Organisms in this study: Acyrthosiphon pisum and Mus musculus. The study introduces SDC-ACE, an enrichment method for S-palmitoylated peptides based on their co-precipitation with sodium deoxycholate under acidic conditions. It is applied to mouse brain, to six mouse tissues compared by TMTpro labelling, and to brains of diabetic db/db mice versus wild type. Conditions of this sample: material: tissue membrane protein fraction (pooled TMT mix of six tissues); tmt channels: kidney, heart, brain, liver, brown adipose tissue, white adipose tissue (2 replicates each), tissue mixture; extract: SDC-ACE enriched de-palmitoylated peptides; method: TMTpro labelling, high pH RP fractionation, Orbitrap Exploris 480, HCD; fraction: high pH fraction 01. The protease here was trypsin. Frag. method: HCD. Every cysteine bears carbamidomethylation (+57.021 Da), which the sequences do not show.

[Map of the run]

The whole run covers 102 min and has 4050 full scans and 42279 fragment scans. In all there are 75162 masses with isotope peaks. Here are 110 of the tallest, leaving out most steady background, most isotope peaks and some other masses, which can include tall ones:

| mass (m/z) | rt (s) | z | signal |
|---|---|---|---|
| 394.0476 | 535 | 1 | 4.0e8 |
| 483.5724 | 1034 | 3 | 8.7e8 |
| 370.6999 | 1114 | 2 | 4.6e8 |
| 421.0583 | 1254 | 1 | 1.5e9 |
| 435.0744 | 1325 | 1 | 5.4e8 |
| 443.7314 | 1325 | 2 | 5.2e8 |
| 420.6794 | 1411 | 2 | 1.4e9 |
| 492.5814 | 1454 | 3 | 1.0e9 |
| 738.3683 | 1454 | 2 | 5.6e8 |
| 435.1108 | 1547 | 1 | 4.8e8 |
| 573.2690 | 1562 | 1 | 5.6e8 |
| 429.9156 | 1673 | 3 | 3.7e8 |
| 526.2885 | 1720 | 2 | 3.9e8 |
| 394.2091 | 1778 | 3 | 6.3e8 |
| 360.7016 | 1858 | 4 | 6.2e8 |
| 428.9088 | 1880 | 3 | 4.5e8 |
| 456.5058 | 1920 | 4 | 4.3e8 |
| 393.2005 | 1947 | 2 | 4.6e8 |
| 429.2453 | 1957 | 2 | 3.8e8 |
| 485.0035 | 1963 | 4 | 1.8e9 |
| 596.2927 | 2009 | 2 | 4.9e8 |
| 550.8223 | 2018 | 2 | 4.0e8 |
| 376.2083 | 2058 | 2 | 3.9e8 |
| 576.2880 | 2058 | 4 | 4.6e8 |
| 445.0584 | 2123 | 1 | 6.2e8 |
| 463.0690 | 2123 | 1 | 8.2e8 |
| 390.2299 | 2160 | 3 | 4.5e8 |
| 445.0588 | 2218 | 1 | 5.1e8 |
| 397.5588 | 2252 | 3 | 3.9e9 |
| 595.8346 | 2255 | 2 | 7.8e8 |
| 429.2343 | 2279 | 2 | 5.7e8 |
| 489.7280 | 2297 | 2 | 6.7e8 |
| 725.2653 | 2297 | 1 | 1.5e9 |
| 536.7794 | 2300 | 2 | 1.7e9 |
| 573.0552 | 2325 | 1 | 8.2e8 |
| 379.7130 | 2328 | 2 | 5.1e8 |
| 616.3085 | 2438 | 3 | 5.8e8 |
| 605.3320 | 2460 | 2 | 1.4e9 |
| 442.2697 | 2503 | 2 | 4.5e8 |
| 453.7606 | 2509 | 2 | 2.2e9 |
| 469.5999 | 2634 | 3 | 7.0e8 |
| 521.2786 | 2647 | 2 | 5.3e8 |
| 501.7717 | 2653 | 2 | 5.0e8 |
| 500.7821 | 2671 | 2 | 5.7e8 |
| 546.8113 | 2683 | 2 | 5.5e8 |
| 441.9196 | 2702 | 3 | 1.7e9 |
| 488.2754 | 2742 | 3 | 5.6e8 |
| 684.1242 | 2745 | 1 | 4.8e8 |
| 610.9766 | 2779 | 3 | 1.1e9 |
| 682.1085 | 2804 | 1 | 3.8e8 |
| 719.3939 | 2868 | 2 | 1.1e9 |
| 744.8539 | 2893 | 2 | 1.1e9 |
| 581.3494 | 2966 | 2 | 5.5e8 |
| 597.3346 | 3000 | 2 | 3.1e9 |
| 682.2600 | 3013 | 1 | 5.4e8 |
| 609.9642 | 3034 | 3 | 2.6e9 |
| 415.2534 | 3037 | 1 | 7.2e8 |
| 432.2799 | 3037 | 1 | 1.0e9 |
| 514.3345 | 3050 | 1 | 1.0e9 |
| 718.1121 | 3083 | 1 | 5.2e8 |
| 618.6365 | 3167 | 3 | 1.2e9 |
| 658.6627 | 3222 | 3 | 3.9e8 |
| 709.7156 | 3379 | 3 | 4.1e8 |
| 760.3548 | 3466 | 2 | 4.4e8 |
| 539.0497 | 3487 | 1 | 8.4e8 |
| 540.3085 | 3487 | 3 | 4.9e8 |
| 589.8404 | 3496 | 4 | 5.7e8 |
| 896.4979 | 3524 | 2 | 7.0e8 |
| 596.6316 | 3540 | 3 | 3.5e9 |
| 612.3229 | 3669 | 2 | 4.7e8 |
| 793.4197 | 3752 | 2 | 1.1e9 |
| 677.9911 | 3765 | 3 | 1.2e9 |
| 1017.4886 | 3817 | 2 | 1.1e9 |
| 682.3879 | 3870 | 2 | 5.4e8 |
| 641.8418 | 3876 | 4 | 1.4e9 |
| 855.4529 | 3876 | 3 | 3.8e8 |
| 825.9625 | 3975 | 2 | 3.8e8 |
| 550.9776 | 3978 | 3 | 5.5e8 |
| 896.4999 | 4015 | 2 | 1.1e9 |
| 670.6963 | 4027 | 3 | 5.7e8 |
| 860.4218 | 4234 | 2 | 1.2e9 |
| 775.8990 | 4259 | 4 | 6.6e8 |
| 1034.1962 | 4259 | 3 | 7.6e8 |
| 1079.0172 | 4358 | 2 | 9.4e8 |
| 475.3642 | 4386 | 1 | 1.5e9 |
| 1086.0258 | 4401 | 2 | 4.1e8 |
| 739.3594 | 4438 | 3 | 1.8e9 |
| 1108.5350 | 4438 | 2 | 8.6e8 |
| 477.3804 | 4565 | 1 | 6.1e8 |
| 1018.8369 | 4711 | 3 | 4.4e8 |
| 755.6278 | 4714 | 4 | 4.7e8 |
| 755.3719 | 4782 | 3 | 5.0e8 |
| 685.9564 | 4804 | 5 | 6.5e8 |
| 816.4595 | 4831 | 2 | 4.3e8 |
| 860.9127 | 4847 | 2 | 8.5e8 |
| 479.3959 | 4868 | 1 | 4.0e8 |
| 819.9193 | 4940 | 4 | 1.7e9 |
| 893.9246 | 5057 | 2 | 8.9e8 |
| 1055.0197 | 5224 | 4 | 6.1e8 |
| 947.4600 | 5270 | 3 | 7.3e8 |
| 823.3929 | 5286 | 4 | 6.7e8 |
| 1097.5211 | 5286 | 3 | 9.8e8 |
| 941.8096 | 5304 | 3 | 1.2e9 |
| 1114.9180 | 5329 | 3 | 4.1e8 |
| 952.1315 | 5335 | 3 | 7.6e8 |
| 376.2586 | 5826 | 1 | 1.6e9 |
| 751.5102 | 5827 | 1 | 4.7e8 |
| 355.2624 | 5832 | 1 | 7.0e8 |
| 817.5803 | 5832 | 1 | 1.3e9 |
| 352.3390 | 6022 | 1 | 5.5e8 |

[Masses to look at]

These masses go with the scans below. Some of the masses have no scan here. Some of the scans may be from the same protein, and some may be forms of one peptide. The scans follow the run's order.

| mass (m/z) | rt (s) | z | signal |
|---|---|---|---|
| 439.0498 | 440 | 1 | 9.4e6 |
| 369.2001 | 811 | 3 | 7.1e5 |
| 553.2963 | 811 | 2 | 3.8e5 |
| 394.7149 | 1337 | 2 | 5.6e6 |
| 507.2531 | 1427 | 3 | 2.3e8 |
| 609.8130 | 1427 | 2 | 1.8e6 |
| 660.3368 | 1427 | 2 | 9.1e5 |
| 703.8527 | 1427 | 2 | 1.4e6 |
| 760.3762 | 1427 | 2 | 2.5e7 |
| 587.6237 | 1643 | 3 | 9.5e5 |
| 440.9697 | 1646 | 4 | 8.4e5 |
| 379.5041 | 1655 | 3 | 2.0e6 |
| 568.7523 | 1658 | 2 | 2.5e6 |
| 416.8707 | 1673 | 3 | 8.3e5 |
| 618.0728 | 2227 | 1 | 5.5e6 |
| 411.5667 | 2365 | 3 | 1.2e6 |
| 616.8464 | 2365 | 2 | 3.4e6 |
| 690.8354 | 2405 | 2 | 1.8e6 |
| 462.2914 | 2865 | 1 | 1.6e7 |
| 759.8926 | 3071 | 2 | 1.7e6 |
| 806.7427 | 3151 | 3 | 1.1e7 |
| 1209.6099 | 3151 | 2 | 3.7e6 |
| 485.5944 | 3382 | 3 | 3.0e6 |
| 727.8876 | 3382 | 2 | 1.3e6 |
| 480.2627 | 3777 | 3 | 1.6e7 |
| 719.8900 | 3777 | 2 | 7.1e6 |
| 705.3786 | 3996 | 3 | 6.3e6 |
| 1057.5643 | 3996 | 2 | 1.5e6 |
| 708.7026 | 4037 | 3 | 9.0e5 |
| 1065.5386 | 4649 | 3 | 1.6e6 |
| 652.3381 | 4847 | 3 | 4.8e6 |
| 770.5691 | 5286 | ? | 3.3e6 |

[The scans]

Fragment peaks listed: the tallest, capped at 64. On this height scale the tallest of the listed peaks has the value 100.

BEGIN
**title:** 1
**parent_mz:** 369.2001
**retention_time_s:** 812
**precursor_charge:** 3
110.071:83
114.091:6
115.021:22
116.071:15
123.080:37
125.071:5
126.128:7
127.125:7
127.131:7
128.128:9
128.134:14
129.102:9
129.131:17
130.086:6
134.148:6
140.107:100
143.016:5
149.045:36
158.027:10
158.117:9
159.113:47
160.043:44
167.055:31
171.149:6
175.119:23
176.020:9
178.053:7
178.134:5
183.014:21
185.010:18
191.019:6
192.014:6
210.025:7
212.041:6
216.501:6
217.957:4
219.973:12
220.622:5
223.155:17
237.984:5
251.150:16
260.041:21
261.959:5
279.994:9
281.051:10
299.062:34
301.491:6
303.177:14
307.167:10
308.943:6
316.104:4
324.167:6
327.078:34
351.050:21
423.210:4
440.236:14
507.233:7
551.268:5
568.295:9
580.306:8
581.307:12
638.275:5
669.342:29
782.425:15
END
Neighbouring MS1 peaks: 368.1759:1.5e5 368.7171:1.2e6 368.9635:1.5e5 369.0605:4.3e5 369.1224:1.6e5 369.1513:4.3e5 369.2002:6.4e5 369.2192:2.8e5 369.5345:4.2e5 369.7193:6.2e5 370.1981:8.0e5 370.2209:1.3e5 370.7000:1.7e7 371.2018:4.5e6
Match: SVHLTQHQR, very high
Ions assigned:
110.071	imm. H
159.113	a2
175.119	y1
220.622	y3 2+
303.177	y2
307.167	y7 3+
324.167	b3
423.210	y3-NH3
440.236	y3
551.268	y4-NH3
568.295	y4
669.342	y5
782.425	y6

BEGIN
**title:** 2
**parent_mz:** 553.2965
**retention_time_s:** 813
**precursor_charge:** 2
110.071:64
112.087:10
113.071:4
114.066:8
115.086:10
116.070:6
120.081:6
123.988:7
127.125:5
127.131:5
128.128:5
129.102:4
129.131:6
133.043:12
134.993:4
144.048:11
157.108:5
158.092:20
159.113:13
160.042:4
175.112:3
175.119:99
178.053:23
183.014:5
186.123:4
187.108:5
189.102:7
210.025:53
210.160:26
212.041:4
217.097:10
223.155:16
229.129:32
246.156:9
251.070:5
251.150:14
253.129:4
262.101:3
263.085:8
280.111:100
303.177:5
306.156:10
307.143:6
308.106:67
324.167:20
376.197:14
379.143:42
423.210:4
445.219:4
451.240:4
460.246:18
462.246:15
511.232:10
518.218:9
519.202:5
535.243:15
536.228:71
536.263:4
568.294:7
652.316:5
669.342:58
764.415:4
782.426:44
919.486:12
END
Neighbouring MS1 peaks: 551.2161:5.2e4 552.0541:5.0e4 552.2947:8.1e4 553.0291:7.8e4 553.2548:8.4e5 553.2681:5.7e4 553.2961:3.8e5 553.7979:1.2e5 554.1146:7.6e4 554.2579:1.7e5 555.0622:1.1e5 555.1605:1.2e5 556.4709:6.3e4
Same neutral mass as scan 1, at another charge and at about the same time. The peaks in common include scan 1's b3, y1, y2, y4, y5 and y6.
Match: SVHLTQHQR, very high
Ions assigned:
110.071	imm. H
112.087	imm. R-NH3
157.108	y1-H2O
158.092	y1-NH3
159.113	a2
175.119	y1
187.108	b2
303.177	y2
306.156	b3-H2O
324.167	b3
423.210	y3-NH3
451.240	y7-H2O 2+
460.246	y7 2+
568.294	y4
652.316	y5-NH3
669.342	y5
764.415	y6-H2O
782.426	y6
919.486	y7

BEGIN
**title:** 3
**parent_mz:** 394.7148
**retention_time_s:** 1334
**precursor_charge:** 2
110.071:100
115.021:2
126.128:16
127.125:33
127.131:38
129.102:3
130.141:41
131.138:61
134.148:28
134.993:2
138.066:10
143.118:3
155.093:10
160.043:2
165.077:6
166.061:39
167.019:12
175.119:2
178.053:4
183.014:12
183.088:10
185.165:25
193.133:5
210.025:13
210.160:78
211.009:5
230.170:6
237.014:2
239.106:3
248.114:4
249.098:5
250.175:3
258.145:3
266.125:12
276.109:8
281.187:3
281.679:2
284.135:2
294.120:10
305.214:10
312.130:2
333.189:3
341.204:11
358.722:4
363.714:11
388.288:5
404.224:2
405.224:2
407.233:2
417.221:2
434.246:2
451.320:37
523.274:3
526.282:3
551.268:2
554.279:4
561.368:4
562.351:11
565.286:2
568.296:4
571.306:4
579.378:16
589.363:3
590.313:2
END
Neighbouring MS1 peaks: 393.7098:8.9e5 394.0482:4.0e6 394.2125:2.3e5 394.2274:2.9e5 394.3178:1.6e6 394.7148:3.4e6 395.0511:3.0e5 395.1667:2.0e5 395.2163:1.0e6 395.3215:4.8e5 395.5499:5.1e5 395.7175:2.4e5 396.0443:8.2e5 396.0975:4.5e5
Match: unidentified

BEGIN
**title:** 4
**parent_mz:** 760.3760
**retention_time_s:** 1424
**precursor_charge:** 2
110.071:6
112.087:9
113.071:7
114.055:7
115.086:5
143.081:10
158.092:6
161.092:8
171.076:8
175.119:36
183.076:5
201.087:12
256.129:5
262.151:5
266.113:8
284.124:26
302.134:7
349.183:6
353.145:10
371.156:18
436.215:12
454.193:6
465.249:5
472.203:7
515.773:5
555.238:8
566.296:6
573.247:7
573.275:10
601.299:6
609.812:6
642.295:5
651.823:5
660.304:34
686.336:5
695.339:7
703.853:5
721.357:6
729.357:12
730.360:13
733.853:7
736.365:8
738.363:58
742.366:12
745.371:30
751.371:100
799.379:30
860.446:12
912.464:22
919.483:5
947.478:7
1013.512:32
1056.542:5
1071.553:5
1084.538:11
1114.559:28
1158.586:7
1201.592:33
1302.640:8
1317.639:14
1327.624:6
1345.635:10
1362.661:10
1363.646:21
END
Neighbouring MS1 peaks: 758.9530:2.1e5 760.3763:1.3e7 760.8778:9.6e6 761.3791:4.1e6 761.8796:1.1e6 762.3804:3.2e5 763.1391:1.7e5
Match: [Acetyl]-ASTSTTIRSHSSSR, very high
Ions assigned:
110.071	imm. H
112.087	imm. R-NH3
114.055	b1
158.092	y1-NH3
175.119	y1
183.076	b2-H2O
201.087	b2
262.151	y2
284.124	b3-H2O
302.134	b3
349.183	y3
371.156	b4-H2O
436.215	y4
465.249	y8 2+
472.203	b5-H2O
515.773	y9 2+
566.296	y10 2+
573.247	b6-H2O
573.275	y5
601.299	y11-NH3 2+
609.812	y11 2+
642.295	y6-H2O
651.823	y12-NH3 2+
660.304	y6
686.336	b7-H2O
695.339	y13-NH3 2+
703.853	y13 2+
751.371	prec-H2O 2+
799.379	y7-NH3
860.446	b8
912.464	y8-NH3
919.483	a9
947.478	b9
1013.512	y9-NH3
1056.542	a10
1084.538	b10
1114.559	y10-NH3
1201.592	y11-NH3
1302.640	y12-NH3
1317.639	a13
1327.624	b13-H2O
1345.635	b13

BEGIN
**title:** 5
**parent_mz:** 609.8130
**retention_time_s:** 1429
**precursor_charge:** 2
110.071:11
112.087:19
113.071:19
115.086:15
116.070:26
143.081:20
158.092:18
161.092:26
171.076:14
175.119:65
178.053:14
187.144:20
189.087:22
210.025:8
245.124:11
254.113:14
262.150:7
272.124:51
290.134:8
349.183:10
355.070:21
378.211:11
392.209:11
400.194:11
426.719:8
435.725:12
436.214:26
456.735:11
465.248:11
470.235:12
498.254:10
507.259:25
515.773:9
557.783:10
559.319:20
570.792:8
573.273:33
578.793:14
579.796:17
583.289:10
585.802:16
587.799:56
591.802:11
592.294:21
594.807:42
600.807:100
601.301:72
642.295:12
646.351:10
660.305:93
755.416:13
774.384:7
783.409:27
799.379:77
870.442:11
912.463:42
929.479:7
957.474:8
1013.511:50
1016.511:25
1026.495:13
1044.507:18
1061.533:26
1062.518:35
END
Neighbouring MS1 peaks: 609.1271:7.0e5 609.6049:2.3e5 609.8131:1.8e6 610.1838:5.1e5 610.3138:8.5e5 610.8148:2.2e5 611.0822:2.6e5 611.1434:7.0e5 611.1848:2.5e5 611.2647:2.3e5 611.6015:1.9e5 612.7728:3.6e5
Against scan 4, this peptide measures about 301.13 Da lighter. The two peak together, so the shorter may have broken off the longer in the ion source. The peaks in common include that scan's y1, y2, y3, y4, y5, y6, y8 2+ and y9 2+. Moved by the same mass: that scan's b8 to 559.319 (b5 here), b9 to 646.351 (b6 here), b10 to 783.409 (b7 here), b13 to 1044.507 (b10 here).
Match: STTIRSHSSSR, very high
Ions assigned:
110.071	imm. H
112.087	imm. R-NH3
158.092	y1-NH3
161.092	a2
171.076	b2-H2O
175.119	y1
189.087	b2
245.124	y2-NH3
262.150	y2
272.124	b3-H2O
290.134	b3
349.183	y3
392.209	b7 2+
400.194	y7-NH3 2+
426.719	b8-H2O 2+
435.725	b8 2+
436.214	y4
456.735	y8-NH3 2+
465.248	y8 2+
470.235	b9-H2O 2+
507.259	y9-NH3 2+
515.773	y9 2+
557.783	y10-NH3 2+
559.319	b5
573.273	y5
600.807	prec-H2O 2+
601.301	prec-NH3 2+
642.295	y6-H2O
646.351	b6
660.305	y6
755.416	a7
783.409	b7
799.379	y7-NH3
870.442	b8
912.463	y8-NH3
929.479	a9
957.474	b9
1013.511	y9-NH3
1016.511	a10
1026.495	b10-H2O
1044.507	b10

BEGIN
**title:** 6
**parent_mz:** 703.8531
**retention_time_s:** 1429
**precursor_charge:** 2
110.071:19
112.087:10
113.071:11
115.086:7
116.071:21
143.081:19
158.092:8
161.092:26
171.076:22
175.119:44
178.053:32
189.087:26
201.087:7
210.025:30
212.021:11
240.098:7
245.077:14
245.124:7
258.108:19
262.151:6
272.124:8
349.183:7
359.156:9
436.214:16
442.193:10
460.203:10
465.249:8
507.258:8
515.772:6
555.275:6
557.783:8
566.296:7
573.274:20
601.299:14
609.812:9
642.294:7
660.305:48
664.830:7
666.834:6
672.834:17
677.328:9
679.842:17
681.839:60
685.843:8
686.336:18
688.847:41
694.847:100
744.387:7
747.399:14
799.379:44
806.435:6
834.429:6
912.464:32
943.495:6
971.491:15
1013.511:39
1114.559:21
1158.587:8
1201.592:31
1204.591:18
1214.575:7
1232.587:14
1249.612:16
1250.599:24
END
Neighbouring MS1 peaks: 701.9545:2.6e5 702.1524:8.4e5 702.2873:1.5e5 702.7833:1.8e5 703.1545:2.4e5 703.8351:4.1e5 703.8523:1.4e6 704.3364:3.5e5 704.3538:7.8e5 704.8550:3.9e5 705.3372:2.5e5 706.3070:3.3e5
Relative to scan 5, this peptide measures about 188.08 Da heavier. The two peak together, so the shorter may have broken off the longer in the ion source. Shared peaks include scan 5's y1, y2, y3, y4, y5, y6, y8 2+ and y9 2+. Shifted by that mass: that scan's b5 to 747.399 (b7 here), b6 to 834.429 (b8 here), b7 to 971.491 (b9 here), b10 to 1232.587 (b12 here).
Match: STSTTIRSHSSSR, very high
Ions assigned:
110.071	imm. H
112.087	imm. R-NH3
158.092	y1-NH3
161.092	a2
171.076	b2-H2O
175.119	y1
189.087	b2
245.124	y2-NH3
258.108	b3-H2O
262.151	y2
349.183	y3
359.156	b4-H2O
436.214	y4
460.203	b5-H2O
465.249	y8 2+
507.258	y9-NH3 2+
515.772	y9 2+
557.783	y10-NH3 2+
566.296	y10 2+
573.274	y5
601.299	y11-NH3 2+
609.812	y11 2+
642.294	y6-H2O
660.305	y6
694.847	prec-H2O 2+
747.399	b7
799.379	y7-NH3
806.435	a8
834.429	b8
912.464	y8-NH3
943.495	a9
971.491	b9
1013.511	y9-NH3
1114.559	y10-NH3
1201.592	y11-NH3
1204.591	a12
1214.575	b12-H2O
1232.587	b12

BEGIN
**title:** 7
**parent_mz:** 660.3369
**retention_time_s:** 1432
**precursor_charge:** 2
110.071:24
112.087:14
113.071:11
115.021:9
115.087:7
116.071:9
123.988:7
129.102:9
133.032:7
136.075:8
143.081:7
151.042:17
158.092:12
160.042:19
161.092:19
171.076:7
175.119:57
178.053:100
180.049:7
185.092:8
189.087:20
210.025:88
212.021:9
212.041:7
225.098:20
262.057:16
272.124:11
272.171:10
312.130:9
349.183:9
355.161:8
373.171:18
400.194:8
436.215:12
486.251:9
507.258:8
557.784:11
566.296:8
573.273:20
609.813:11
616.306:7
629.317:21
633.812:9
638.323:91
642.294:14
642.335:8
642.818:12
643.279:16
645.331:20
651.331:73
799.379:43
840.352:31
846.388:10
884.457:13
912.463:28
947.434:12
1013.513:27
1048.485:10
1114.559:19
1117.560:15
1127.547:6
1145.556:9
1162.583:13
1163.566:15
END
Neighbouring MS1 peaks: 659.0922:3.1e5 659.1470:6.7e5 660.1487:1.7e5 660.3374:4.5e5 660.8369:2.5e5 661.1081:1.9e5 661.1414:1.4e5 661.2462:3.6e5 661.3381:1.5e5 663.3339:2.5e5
Compared with scan 6, this peptide measures about 87.03 Da lighter. The two peak together, so the shorter may have broken off the longer in the ion source. The peaks in common include scan 6's y1, y3, y4, y5, y10 2+ and y11 2+. Shifted by that mass: scan 6's b9 to 884.457 (b8 here), b12 to 1145.556 (b11 here).
Match: TSTTIRSHSSSR, very high
Ions assigned:
110.071	imm. H
112.087	imm. R-NH3
158.092	y1-NH3
161.092	a2
171.076	b2-H2O
175.119	y1
189.087	b2
225.098	internal SH
272.124	b3-H2O
312.130	internal SHS
349.183	y3
373.171	b4-H2O
400.194	y7-NH3 2+
436.215	y4
486.251	b9 2+
507.258	y9-NH3 2+
557.784	y10-NH3 2+
566.296	y10 2+
573.273	y5
609.813	y11 2+
642.294	y6-H2O
643.279	y6-NH3
651.331	prec-H2O 2+
799.379	y7-NH3
884.457	b8
912.463	y8-NH3
1013.513	y9-NH3
1114.559	y10-NH3
1117.560	a11
1127.547	b11-H2O
1145.556	b11

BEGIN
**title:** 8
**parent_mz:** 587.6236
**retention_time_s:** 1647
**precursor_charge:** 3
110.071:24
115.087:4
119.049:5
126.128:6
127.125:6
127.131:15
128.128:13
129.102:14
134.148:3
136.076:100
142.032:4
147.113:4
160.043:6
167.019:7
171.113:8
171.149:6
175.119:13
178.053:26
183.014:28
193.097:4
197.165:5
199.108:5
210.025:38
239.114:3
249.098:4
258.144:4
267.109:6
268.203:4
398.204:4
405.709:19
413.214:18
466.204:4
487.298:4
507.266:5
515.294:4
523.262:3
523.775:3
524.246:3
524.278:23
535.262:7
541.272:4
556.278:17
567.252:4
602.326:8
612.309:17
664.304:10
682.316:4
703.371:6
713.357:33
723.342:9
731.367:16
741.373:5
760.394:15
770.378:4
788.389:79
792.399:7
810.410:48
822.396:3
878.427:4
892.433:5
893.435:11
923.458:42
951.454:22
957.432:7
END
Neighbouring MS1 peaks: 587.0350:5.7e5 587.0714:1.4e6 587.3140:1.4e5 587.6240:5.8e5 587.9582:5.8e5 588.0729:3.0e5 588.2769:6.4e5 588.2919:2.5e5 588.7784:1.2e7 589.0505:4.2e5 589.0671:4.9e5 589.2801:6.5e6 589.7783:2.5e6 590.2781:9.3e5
Match: ASRSLSEGYPTAQHEK, very high
Ions assigned:
110.071	imm. H
129.102	y1-H2O
136.076	imm. Y
147.113	y1
171.113	internal PT-CO
193.097	b4-NH3 2+
199.108	internal PT
239.114	internal HE-CO
249.098	internal HE-H2O
258.144	y2-H2O
267.109	internal HE
398.204	internal PTAQ
405.709	y7 2+
413.214	y3
466.204	internal AQHE
487.298	a5
515.294	b5
523.262	y4-H2O
524.246	y4-NH3
535.262	internal PTAQH
541.272	y4
602.326	b6
612.309	y5
664.304	internal PTAQHE
703.371	a7
713.357	y6
731.367	b7
760.394	a8
770.378	b8-H2O
788.389	b8
792.399	y7-H2O
810.410	y7
923.458	a9
951.454	b9

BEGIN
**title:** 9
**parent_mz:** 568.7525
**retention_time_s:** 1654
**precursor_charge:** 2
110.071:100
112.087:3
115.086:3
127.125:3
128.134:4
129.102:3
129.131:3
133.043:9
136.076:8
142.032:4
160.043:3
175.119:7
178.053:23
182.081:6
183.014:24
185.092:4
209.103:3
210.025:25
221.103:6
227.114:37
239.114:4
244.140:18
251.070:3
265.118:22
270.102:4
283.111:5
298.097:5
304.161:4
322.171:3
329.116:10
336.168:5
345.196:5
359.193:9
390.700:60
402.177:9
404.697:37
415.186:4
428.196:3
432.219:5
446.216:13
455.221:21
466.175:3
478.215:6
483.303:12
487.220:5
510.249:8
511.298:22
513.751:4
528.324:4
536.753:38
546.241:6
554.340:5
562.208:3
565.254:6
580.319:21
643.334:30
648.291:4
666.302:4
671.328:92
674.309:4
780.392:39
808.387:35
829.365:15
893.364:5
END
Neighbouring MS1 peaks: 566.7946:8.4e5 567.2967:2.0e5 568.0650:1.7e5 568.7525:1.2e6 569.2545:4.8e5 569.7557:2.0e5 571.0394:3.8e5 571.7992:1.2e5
Match: SRPGLCHM[Oxidation]Y, very high
Ions assigned:
110.071	imm. H
112.087	imm. R-NH3
133.043	imm. C(cam)
136.076	imm. Y
182.081	y1
227.114	b2-NH3
244.140	b2
265.118	y2-CH4SO
270.102	internal CH-CO
298.097	internal CH
329.116	y2
336.168	b6 2+
402.177	y3-CH4SO
404.697	b7 2+
428.196	internal PGLC
466.175	y3
478.215	b8 2+
483.303	a5
511.298	b5
536.753	prec-CH4SO 2+
562.208	y4-CH4SO
565.254	internal PGLCH
643.334	a6
671.328	b6
780.392	a7
808.387	b7
829.365	y7-CH4SO
893.364	y7

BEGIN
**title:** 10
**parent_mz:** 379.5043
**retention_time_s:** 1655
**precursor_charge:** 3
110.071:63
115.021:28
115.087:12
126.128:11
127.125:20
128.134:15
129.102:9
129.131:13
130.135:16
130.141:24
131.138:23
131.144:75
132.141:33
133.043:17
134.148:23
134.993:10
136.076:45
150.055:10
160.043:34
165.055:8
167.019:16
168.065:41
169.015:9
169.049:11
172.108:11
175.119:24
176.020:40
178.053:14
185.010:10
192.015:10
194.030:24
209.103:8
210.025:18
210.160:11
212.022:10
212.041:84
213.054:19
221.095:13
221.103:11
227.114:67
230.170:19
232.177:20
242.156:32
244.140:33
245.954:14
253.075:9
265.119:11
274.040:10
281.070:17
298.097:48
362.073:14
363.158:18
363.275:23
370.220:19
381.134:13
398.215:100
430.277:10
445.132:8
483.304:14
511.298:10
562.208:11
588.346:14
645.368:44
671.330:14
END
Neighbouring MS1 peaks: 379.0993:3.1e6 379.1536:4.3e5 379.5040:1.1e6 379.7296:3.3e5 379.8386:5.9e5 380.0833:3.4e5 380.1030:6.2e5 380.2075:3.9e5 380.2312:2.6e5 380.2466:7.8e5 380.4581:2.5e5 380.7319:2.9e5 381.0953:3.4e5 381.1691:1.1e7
Same neutral mass as scan 9, at another charge and at about the same time. Shared peaks include that scan's b2, b5 and b6.
Match: SRPGLCHM[Oxidation]Y, high
Ions assigned:
110.071	imm. H
133.043	imm. C(cam)
136.076	imm. Y
227.114	b2-NH3
244.140	b2
265.119	y2-CH4SO
370.220	a4
398.215	b4
445.132	internal CHM[Oxidation]
483.304	a5
511.298	b5
562.208	y4-CH4SO
671.330	b6

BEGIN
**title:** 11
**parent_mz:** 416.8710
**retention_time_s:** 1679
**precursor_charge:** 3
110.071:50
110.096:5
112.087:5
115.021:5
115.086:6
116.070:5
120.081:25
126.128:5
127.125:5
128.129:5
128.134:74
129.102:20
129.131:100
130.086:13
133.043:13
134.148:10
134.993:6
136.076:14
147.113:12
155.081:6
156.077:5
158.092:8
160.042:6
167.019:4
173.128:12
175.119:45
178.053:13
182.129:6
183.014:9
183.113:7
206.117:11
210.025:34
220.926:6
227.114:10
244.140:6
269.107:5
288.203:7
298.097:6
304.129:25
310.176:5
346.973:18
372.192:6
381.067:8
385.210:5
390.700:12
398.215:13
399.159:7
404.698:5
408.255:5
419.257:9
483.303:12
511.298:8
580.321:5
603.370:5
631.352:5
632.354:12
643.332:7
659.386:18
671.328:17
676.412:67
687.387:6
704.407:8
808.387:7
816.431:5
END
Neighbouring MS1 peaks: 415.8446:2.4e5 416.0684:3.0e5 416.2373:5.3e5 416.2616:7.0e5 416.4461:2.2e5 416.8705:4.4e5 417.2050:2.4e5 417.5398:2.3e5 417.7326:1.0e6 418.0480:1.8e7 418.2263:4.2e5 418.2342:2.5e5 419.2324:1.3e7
Against scan 10, the neutral mass is about 112.10 Da heavier. The peaks in common include that scan's b2, b4, b5 and b6.
Match: SRPGLCHMYK, very high
Ions assigned:
110.071	imm. H
112.087	imm. R-NH3
129.102	y1-H2O
130.086	y1-NH3
133.043	imm. C(cam)
136.076	imm. Y
147.113	y1
227.114	b2-NH3
244.140	b2
310.176	y2
398.215	b4
404.698	b7 2+
483.303	a5
511.298	b5
643.332	a6
671.328	b6
808.387	b7

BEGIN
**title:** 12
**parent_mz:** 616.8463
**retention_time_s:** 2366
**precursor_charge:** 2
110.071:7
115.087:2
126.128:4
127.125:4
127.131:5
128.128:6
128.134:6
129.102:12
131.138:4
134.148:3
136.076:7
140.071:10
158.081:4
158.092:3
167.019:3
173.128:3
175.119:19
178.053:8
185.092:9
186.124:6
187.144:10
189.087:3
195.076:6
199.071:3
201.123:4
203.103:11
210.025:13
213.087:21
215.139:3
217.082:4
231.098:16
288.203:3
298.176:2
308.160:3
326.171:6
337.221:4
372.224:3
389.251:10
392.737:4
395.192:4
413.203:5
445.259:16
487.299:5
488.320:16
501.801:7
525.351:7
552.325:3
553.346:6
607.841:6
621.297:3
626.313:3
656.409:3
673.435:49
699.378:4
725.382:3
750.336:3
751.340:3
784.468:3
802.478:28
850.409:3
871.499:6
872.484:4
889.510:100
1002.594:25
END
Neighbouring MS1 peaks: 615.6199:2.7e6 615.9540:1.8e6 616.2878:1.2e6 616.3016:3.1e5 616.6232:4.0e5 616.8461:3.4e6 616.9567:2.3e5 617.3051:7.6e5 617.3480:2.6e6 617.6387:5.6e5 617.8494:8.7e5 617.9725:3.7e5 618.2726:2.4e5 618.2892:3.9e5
Match: ETISEGKVTLR, very high
Ions assigned:
158.092	y1-NH3
173.128	internal IS-CO
175.119	y1
186.124	internal GK
187.144	internal TI-CO
189.087	internal SE-CO
199.071	internal SE-H2O
201.123	internal IS
203.103	a2
213.087	b2-H2O
215.139	internal TI
217.082	internal SE
231.098	b2
288.203	y2
326.171	b3-H2O
337.221	y6 2+
372.224	y3-NH3
389.251	y3
392.737	y7-H2O 2+
413.203	b4-H2O
445.259	y8 2+
488.320	y4
501.801	y9 2+
552.325	y10 2+
607.841	prec-H2O 2+
656.409	y6-NH3
673.435	y6
784.468	y7-H2O
802.478	y7
871.499	y8-H2O
872.484	y8-NH3
889.510	y8
1002.594	y9

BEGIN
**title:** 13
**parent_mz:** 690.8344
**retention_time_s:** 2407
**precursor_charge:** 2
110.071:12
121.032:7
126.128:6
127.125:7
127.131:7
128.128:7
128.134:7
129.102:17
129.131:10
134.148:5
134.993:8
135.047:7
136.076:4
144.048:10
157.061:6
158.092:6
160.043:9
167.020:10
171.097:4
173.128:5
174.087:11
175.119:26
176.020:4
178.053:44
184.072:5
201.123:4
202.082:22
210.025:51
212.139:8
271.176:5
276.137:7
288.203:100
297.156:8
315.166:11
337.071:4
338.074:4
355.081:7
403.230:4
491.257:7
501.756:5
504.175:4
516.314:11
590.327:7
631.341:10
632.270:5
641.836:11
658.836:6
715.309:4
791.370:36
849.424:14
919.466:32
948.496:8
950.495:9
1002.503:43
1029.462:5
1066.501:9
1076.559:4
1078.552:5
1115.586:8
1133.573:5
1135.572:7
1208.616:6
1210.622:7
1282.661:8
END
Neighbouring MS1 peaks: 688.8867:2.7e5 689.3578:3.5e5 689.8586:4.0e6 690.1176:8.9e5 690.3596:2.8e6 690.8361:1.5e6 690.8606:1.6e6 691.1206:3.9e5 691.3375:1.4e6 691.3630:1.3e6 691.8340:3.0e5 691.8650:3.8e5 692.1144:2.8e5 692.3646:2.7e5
Match: NSIM[Oxidation]KCDIDIR, very high
Ions assigned:
158.092	y1-NH3
174.087	a2
175.119	y1
184.072	b2-H2O
202.082	b2
271.176	y2-NH3
288.203	y2
297.156	b3-H2O
315.166	b3
403.230	y3
504.175	internal CDID
516.314	y4
631.341	y5
658.836	prec-CH4SO 2+
791.370	y6
919.466	y7
1002.503	y8-CH4SO
1029.462	b9-CH4SO
1066.501	y8
1115.586	y9-CH4SO

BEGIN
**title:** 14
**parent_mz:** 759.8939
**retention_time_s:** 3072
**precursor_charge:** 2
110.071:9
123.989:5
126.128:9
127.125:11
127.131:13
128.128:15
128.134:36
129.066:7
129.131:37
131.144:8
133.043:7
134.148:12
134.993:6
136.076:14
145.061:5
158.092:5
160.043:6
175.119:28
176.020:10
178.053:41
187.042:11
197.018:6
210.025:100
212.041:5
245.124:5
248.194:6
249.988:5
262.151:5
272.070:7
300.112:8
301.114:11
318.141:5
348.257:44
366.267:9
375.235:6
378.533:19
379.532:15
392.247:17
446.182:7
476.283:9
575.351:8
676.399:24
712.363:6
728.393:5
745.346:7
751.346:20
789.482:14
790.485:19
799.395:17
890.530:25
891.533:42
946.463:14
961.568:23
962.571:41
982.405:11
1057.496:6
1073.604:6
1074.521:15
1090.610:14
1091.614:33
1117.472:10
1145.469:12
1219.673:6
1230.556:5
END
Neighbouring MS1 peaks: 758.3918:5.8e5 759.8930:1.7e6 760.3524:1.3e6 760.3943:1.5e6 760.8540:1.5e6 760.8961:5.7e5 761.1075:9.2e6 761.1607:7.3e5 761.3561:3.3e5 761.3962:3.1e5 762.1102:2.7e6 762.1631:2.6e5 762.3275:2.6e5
Match: AGN[Deamidated]GQEATITVTVTR, very high
Ions assigned:
129.066	b2
158.092	y1-NH3
175.119	y1
301.114	b4
375.235	y3
476.283	y4
575.351	y5
676.399	y6
789.482	y7
890.530	y8
961.568	y9
1090.610	y10

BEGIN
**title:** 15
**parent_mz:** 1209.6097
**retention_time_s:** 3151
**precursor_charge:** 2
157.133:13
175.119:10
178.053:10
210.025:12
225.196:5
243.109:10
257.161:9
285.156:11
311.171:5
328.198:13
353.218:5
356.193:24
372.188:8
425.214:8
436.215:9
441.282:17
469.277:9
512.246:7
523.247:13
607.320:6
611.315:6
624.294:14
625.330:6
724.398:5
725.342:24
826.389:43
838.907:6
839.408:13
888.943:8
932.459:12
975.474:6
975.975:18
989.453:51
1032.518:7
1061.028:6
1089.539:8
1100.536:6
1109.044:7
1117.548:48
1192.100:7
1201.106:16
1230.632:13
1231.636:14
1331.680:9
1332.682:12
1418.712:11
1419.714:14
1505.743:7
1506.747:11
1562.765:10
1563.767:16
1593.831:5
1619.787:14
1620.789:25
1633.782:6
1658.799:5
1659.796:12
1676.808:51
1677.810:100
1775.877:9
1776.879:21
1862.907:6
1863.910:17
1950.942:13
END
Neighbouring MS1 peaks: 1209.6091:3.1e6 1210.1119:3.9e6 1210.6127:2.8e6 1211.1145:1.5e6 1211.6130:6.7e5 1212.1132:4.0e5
Match: AIGGGLSSVGGGSSTIKYTTTSSSSR, very high
Ions assigned:
157.133	a2
175.119	y1
285.156	internal IGGG
328.198	a5
356.193	b5
436.215	y4
441.282	a6
469.277	b6
523.247	y5
624.294	y6
625.330	b8-H2O
724.398	b9-H2O
725.342	y7
826.389	y8
838.907	y17 2+
975.474	y20 2+
989.453	y9
1109.044	y24-NH3 2+
1117.548	y10
1201.106	prec-NH3 2+
1230.632	y11
1231.636	y11 13C
1331.680	y12
1332.682	y12 13C
1418.712	y13
1419.714	y13 13C
1505.743	y14
1506.747	y14 13C
1562.765	y15
1563.767	y15 13C
1619.787	y16
1620.789	y16 13C
1658.799	y17-H2O
1659.796	y17-NH3
1676.808	y17
1677.810	y17 13C
1775.877	y18
1862.907	y19

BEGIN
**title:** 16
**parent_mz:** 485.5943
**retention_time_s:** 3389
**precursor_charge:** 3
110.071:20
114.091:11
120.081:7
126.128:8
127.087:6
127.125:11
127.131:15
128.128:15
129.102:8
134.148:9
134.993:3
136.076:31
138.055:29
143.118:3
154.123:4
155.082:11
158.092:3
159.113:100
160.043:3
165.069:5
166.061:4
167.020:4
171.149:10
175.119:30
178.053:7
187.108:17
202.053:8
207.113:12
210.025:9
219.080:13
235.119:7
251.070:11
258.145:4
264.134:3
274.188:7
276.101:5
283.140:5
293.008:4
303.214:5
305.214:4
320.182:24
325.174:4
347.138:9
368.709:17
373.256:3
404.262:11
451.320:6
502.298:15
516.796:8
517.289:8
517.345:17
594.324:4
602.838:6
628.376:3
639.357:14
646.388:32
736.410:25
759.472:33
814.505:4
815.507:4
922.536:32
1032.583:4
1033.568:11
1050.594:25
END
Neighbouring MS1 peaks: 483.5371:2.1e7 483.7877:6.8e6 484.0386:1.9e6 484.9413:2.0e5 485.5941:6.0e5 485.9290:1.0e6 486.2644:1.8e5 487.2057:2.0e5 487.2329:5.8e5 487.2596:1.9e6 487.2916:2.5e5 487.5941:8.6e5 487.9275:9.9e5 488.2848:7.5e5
Match: SVAM[Oxidation]QYLELTKR, very high
Ions assigned:
136.076	imm. Y
158.092	y1-NH3
159.113	a2
175.119	y1
187.108	b2
219.080	internal AM[Oxidation]
258.145	b3
276.101	internal M[Oxidation]Q
303.214	y2
347.138	internal AM[Oxidation]Q
404.262	y3
516.796	y8-H2O 2+
517.289	y8-NH3 2+
517.345	y4
628.376	y5-H2O
646.388	y5
759.472	y6
922.536	y7
1032.583	y8-H2O
1033.568	y8-NH3
1050.594	y8

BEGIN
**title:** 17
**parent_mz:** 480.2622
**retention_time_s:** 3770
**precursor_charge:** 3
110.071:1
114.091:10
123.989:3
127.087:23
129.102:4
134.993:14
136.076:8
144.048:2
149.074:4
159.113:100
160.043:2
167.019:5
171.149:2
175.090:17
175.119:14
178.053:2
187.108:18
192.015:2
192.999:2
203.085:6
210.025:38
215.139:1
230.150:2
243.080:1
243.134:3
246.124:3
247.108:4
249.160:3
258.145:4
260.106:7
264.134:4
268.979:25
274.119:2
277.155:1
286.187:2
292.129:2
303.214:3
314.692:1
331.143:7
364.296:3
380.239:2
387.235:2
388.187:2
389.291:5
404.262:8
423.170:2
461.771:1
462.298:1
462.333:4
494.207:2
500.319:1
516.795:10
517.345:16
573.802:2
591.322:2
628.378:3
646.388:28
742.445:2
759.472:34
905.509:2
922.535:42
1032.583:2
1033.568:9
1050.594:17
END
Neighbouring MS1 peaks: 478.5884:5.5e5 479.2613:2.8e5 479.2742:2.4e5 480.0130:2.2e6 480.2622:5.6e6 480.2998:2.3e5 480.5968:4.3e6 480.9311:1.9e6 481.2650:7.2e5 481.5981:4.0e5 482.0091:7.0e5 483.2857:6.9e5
Compared with scan 16, the neutral mass is about 16.00 Da lighter. Recurring here: scan 16's y1, y2, y3, y4, y5, y6, y7 and y8.
Match: SVAMQYLELTKR, very high
Ions assigned:
136.076	imm. Y
159.113	a2
175.090	internal AM-CO
175.119	y1
187.108	b2
203.085	internal AM
215.139	internal LT
230.150	a3
243.134	internal LE
249.160	internal YL-CO
258.145	b3
260.106	internal MQ
264.134	internal QY-CO
277.155	internal YL
286.187	y2-NH3
292.129	internal QY
303.214	y2
314.692	y5-H2O 2+
331.143	internal AMQ
380.239	y6 2+
387.235	y3-NH3
404.262	y3
423.170	internal MQY
461.771	y7 2+
494.207	internal AMQY
500.319	y4-NH3
516.795	y8-H2O 2+
517.345	y4
591.322	y9 2+
628.378	y5-H2O
646.388	y5
742.445	y6-NH3
759.472	y6
905.509	y7-NH3
922.535	y7
1032.583	y8-H2O
1033.568	y8-NH3
1050.594	y8

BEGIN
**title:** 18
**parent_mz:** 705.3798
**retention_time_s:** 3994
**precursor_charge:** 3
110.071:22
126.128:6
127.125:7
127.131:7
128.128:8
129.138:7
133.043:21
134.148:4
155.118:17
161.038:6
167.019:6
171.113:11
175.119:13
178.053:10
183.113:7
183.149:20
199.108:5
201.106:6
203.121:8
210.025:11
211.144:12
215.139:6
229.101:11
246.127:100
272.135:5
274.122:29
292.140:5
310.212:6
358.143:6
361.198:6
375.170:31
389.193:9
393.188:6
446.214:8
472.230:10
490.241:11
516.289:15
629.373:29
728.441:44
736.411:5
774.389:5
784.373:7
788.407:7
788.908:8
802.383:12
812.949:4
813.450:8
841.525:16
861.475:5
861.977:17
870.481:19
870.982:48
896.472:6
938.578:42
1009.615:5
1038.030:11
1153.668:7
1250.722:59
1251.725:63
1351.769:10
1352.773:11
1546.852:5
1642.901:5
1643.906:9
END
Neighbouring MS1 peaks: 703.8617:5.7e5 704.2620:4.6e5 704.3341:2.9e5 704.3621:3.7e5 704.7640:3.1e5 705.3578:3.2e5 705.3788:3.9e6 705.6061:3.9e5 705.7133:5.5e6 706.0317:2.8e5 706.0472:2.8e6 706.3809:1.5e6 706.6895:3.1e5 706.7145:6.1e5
Match: CLTPPGHTPGSAPIVININR, very high
Ions assigned:
110.071	imm. H
133.043	a1
171.113	internal TP-CO
175.119	y1
183.149	internal PI-CO
199.108	internal TP
211.144	internal PI
215.139	internal LT
246.127	a2
272.135	y2-NH3
274.122	b2
292.140	internal PGH
310.212	internal PIV
375.170	b3
389.193	internal PPGH
393.188	internal PGHT
490.241	internal PPGHT
516.289	y4
629.373	y5
728.441	y6
736.411	y14-NH3 2+
812.949	y16-H2O 2+
813.450	y16-H2O 2+ 13C
841.525	y7
861.475	y17-H2O 2+
870.481	y17 2+
938.578	y8
1009.615	y9
1153.668	y11
1250.722	y12
1251.725	y12 13C
1351.769	y13
1352.773	y13 13C
1642.901	y16
1643.906	y16 13C

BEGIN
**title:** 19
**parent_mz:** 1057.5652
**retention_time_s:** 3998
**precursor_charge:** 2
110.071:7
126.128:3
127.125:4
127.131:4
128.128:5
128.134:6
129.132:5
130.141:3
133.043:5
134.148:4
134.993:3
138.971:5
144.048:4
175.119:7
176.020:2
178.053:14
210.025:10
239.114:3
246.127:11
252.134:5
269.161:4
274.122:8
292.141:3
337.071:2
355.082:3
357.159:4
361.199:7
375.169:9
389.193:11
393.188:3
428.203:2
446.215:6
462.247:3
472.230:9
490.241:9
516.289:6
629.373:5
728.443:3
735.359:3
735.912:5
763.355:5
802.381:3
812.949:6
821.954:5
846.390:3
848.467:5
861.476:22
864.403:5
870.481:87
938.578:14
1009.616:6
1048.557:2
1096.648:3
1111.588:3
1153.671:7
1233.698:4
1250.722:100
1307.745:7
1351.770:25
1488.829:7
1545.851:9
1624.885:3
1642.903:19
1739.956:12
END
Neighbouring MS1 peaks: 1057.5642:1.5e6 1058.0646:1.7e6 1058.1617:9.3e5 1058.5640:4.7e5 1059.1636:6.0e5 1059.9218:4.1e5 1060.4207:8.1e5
Same neutral mass as scan 18, in a different charge state and at about the same time. Recurring here: scan 18's y6, y8, y9, y11, y12, y13, y16 and y17 2+.
Match: CLTPPGHTPGSAPIVININR, very high
Ions assigned:
110.071	imm. H
133.043	a1
175.119	y1
239.114	internal HT
246.127	a2
252.134	internal PPG
274.122	b2
292.141	internal PGH
357.159	b3-H2O
375.169	b3
389.193	internal PPGH
393.188	internal PGHT
490.241	internal PPGHT
516.289	y4
629.373	y5
728.443	y6
735.359	a7
735.912	y14-H2O 2+
763.355	b7
812.949	y16-H2O 2+
821.954	y16 2+
846.390	b8-H2O
861.476	y17-H2O 2+
864.403	b8
870.481	y17 2+
938.578	y8
1009.616	y9
1048.557	prec-H2O 2+
1096.648	y10
1153.671	y11
1233.698	y12-NH3
1250.722	y12
1351.770	y13
1488.829	y14
1545.851	y15
1624.885	y16-H2O
1642.903	y16
1739.956	y17

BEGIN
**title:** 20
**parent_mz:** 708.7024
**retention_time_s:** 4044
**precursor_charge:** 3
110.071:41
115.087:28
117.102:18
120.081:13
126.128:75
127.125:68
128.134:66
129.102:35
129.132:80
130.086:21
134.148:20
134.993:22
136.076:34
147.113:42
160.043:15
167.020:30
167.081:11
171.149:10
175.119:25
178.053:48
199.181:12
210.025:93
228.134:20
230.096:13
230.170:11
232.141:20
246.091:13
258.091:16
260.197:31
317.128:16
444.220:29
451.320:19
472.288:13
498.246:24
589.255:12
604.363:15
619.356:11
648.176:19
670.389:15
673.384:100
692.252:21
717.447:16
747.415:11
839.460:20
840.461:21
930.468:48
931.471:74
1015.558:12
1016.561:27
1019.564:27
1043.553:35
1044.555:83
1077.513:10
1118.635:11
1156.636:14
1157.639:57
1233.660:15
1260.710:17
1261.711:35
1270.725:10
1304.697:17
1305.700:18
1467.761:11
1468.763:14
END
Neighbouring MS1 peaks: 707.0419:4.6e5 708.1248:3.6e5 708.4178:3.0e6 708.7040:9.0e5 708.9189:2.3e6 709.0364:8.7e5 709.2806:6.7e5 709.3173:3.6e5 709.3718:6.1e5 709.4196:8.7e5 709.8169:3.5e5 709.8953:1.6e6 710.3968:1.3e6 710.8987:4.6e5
Match: VQNMALYADVSGKQFPVTR, high
Ions assigned:
120.081	imm. F
136.076	imm. Y
175.119	y1
228.134	b2
472.288	y4
619.356	y5
747.415	y6
1019.564	y9
1118.635	y10
1233.660	y11
1304.697	y12
1305.700	y12 13C
1467.761	y13
1468.763	y13 13C

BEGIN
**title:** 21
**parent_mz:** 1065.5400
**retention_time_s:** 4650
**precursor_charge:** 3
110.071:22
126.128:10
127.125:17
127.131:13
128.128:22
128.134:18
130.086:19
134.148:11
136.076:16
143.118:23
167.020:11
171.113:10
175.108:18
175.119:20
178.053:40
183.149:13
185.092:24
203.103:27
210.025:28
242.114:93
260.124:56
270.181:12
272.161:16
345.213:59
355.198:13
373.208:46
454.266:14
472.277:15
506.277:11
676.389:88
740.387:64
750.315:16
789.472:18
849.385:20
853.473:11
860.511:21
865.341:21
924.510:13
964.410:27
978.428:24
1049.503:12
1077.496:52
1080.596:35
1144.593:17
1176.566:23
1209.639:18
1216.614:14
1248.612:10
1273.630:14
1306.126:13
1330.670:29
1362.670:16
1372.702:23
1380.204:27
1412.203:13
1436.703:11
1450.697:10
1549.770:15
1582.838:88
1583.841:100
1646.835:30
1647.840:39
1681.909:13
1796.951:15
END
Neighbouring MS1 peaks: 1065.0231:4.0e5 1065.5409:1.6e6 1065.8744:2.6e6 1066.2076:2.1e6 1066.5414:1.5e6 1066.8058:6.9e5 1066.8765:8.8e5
Match: no peptide assigned

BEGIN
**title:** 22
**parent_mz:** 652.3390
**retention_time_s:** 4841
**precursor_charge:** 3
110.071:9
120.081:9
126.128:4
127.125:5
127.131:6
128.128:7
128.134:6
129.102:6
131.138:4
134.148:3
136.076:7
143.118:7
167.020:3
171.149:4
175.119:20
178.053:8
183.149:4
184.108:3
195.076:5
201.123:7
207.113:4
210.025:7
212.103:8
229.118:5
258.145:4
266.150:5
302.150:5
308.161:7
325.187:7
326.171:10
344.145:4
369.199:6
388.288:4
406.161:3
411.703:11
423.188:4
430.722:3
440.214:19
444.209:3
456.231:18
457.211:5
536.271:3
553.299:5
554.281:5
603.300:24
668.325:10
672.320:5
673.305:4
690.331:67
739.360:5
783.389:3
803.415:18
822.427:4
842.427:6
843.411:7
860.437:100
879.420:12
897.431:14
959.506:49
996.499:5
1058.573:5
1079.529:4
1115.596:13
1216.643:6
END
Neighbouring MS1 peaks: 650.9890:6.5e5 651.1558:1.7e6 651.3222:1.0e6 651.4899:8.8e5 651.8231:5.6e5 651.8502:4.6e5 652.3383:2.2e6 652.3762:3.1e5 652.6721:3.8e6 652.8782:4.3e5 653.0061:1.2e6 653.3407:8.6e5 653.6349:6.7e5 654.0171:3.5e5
Match: NPLDIDATGVVGLSFSGHR, very high
Ions assigned:
110.071	imm. H
120.081	imm. F
175.119	y1
184.108	a2
195.076	b2-NH3
201.123	internal LS
212.103	b2
229.118	internal LD
258.145	internal TGV
302.150	y5 2+
308.161	b3-NH3
325.187	b3
326.171	internal PLD
344.145	internal DID
369.199	y3
423.188	b4-NH3
430.722	y8 2+
440.214	b4
456.231	y4
536.271	b5-NH3
553.299	b5
554.281	internal PLDID
603.300	y5
668.325	b6
672.320	y6-H2O
673.305	y6-NH3
690.331	y6
739.360	b7
803.415	y7
842.427	y8-H2O
843.411	y8-NH3
860.437	y8
879.420	b9-H2O
897.431	b9
959.506	y9
996.499	b10
1058.573	y10
1115.596	y11
1216.643	y12

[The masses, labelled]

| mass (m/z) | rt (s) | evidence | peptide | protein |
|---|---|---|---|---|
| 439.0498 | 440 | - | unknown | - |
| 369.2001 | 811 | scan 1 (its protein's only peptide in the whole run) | SVHLTQHQR | Znf655 (or a close relative) (rests on one peptide) |
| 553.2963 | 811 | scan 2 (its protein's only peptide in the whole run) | SVHLTQHQR | Znf655 (or a close relative) (rests on one peptide) |
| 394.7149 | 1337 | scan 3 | unknown | - |
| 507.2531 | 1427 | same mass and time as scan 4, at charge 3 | [Acetyl]-ASTSTTIRSHSSSR | KRT6A of Homo sapiens (or a close relative), a contaminant |
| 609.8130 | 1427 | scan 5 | STTIRSHSSSR | KRT6A of Homo sapiens (or a close relative), a contaminant |
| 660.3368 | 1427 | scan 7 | TSTTIRSHSSSR | KRT6A of Homo sapiens (or a close relative), a contaminant |
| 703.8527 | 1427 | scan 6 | STSTTIRSHSSSR | KRT6A of Homo sapiens (or a close relative), a contaminant |
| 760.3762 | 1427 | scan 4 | [Acetyl]-ASTSTTIRSHSSSR | KRT6A of Homo sapiens (or a close relative), a contaminant |
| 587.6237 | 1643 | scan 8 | ASRSLSEGYPTAQHEK | Acadvl |
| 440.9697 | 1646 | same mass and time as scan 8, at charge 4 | ASRSLSEGYPTAQHEK | Acadvl |
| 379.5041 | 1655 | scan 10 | SRPGLCHM[Oxidation]Y | Mbp |
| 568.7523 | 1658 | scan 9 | SRPGLCHM[Oxidation]Y | Mbp |
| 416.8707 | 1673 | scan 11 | SRPGLCHMYK | Mbp |
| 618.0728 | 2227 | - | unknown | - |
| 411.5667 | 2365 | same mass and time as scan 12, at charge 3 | ETISEGKVTLR | Mog |
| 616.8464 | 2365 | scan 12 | ETISEGKVTLR | Mog |
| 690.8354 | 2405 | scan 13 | NSIM[Oxidation]KCDIDIR | Acta1 (or a close relative) |
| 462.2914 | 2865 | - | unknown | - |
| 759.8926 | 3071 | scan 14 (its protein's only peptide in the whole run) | AGN[Deamidated]GQEATITVTVTR | Hspg2 (rests on one peptide) |
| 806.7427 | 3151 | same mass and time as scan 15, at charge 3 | AIGGGLSSVGGGSSTIKYTTTSSSSR | KRT6A of Homo sapiens (or a close relative), a contaminant |
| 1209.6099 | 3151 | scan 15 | AIGGGLSSVGGGSSTIKYTTTSSSSR | KRT6A of Homo sapiens (or a close relative), a contaminant |
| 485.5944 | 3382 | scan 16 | SVAM[Oxidation]QYLELTKR | Vwa8 |
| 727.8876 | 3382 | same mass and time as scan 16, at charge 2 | SVAM[Oxidation]QYLELTKR | Vwa8 |
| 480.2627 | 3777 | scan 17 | SVAMQYLELTKR | Vwa8 |
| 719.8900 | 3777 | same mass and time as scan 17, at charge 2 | SVAMQYLELTKR | Vwa8 |
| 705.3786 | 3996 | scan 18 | CLTPPGHTPGSAPIVININR | Plxna1 |
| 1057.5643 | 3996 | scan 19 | CLTPPGHTPGSAPIVININR | Plxna1 |
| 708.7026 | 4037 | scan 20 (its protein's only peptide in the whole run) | VQNMALYADVSGKQFPVTR | Ssr4 (rests on one peptide) |
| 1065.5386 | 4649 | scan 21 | unknown | - |
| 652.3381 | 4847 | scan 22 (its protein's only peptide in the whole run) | NPLDIDATGVVGLSFSGHR | Fbxo22 (rests on one peptide) |
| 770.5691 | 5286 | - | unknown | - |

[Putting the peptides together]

- Scans 4, 5, 6, 7 and 15: 5 peptides of Keratin, type II cytoskeletal 6A (KRT6A, P02538, Homo sapiens), a common contaminant. These scans cover residues 2-15 and 534-559 of its 564 residues.
- Scans 9, 10 and 11: 2 peptides of Isoform 4 of Myelin basic protein (Mbp, P04370-4). These scans cover residues 74-83 of its 195 residues.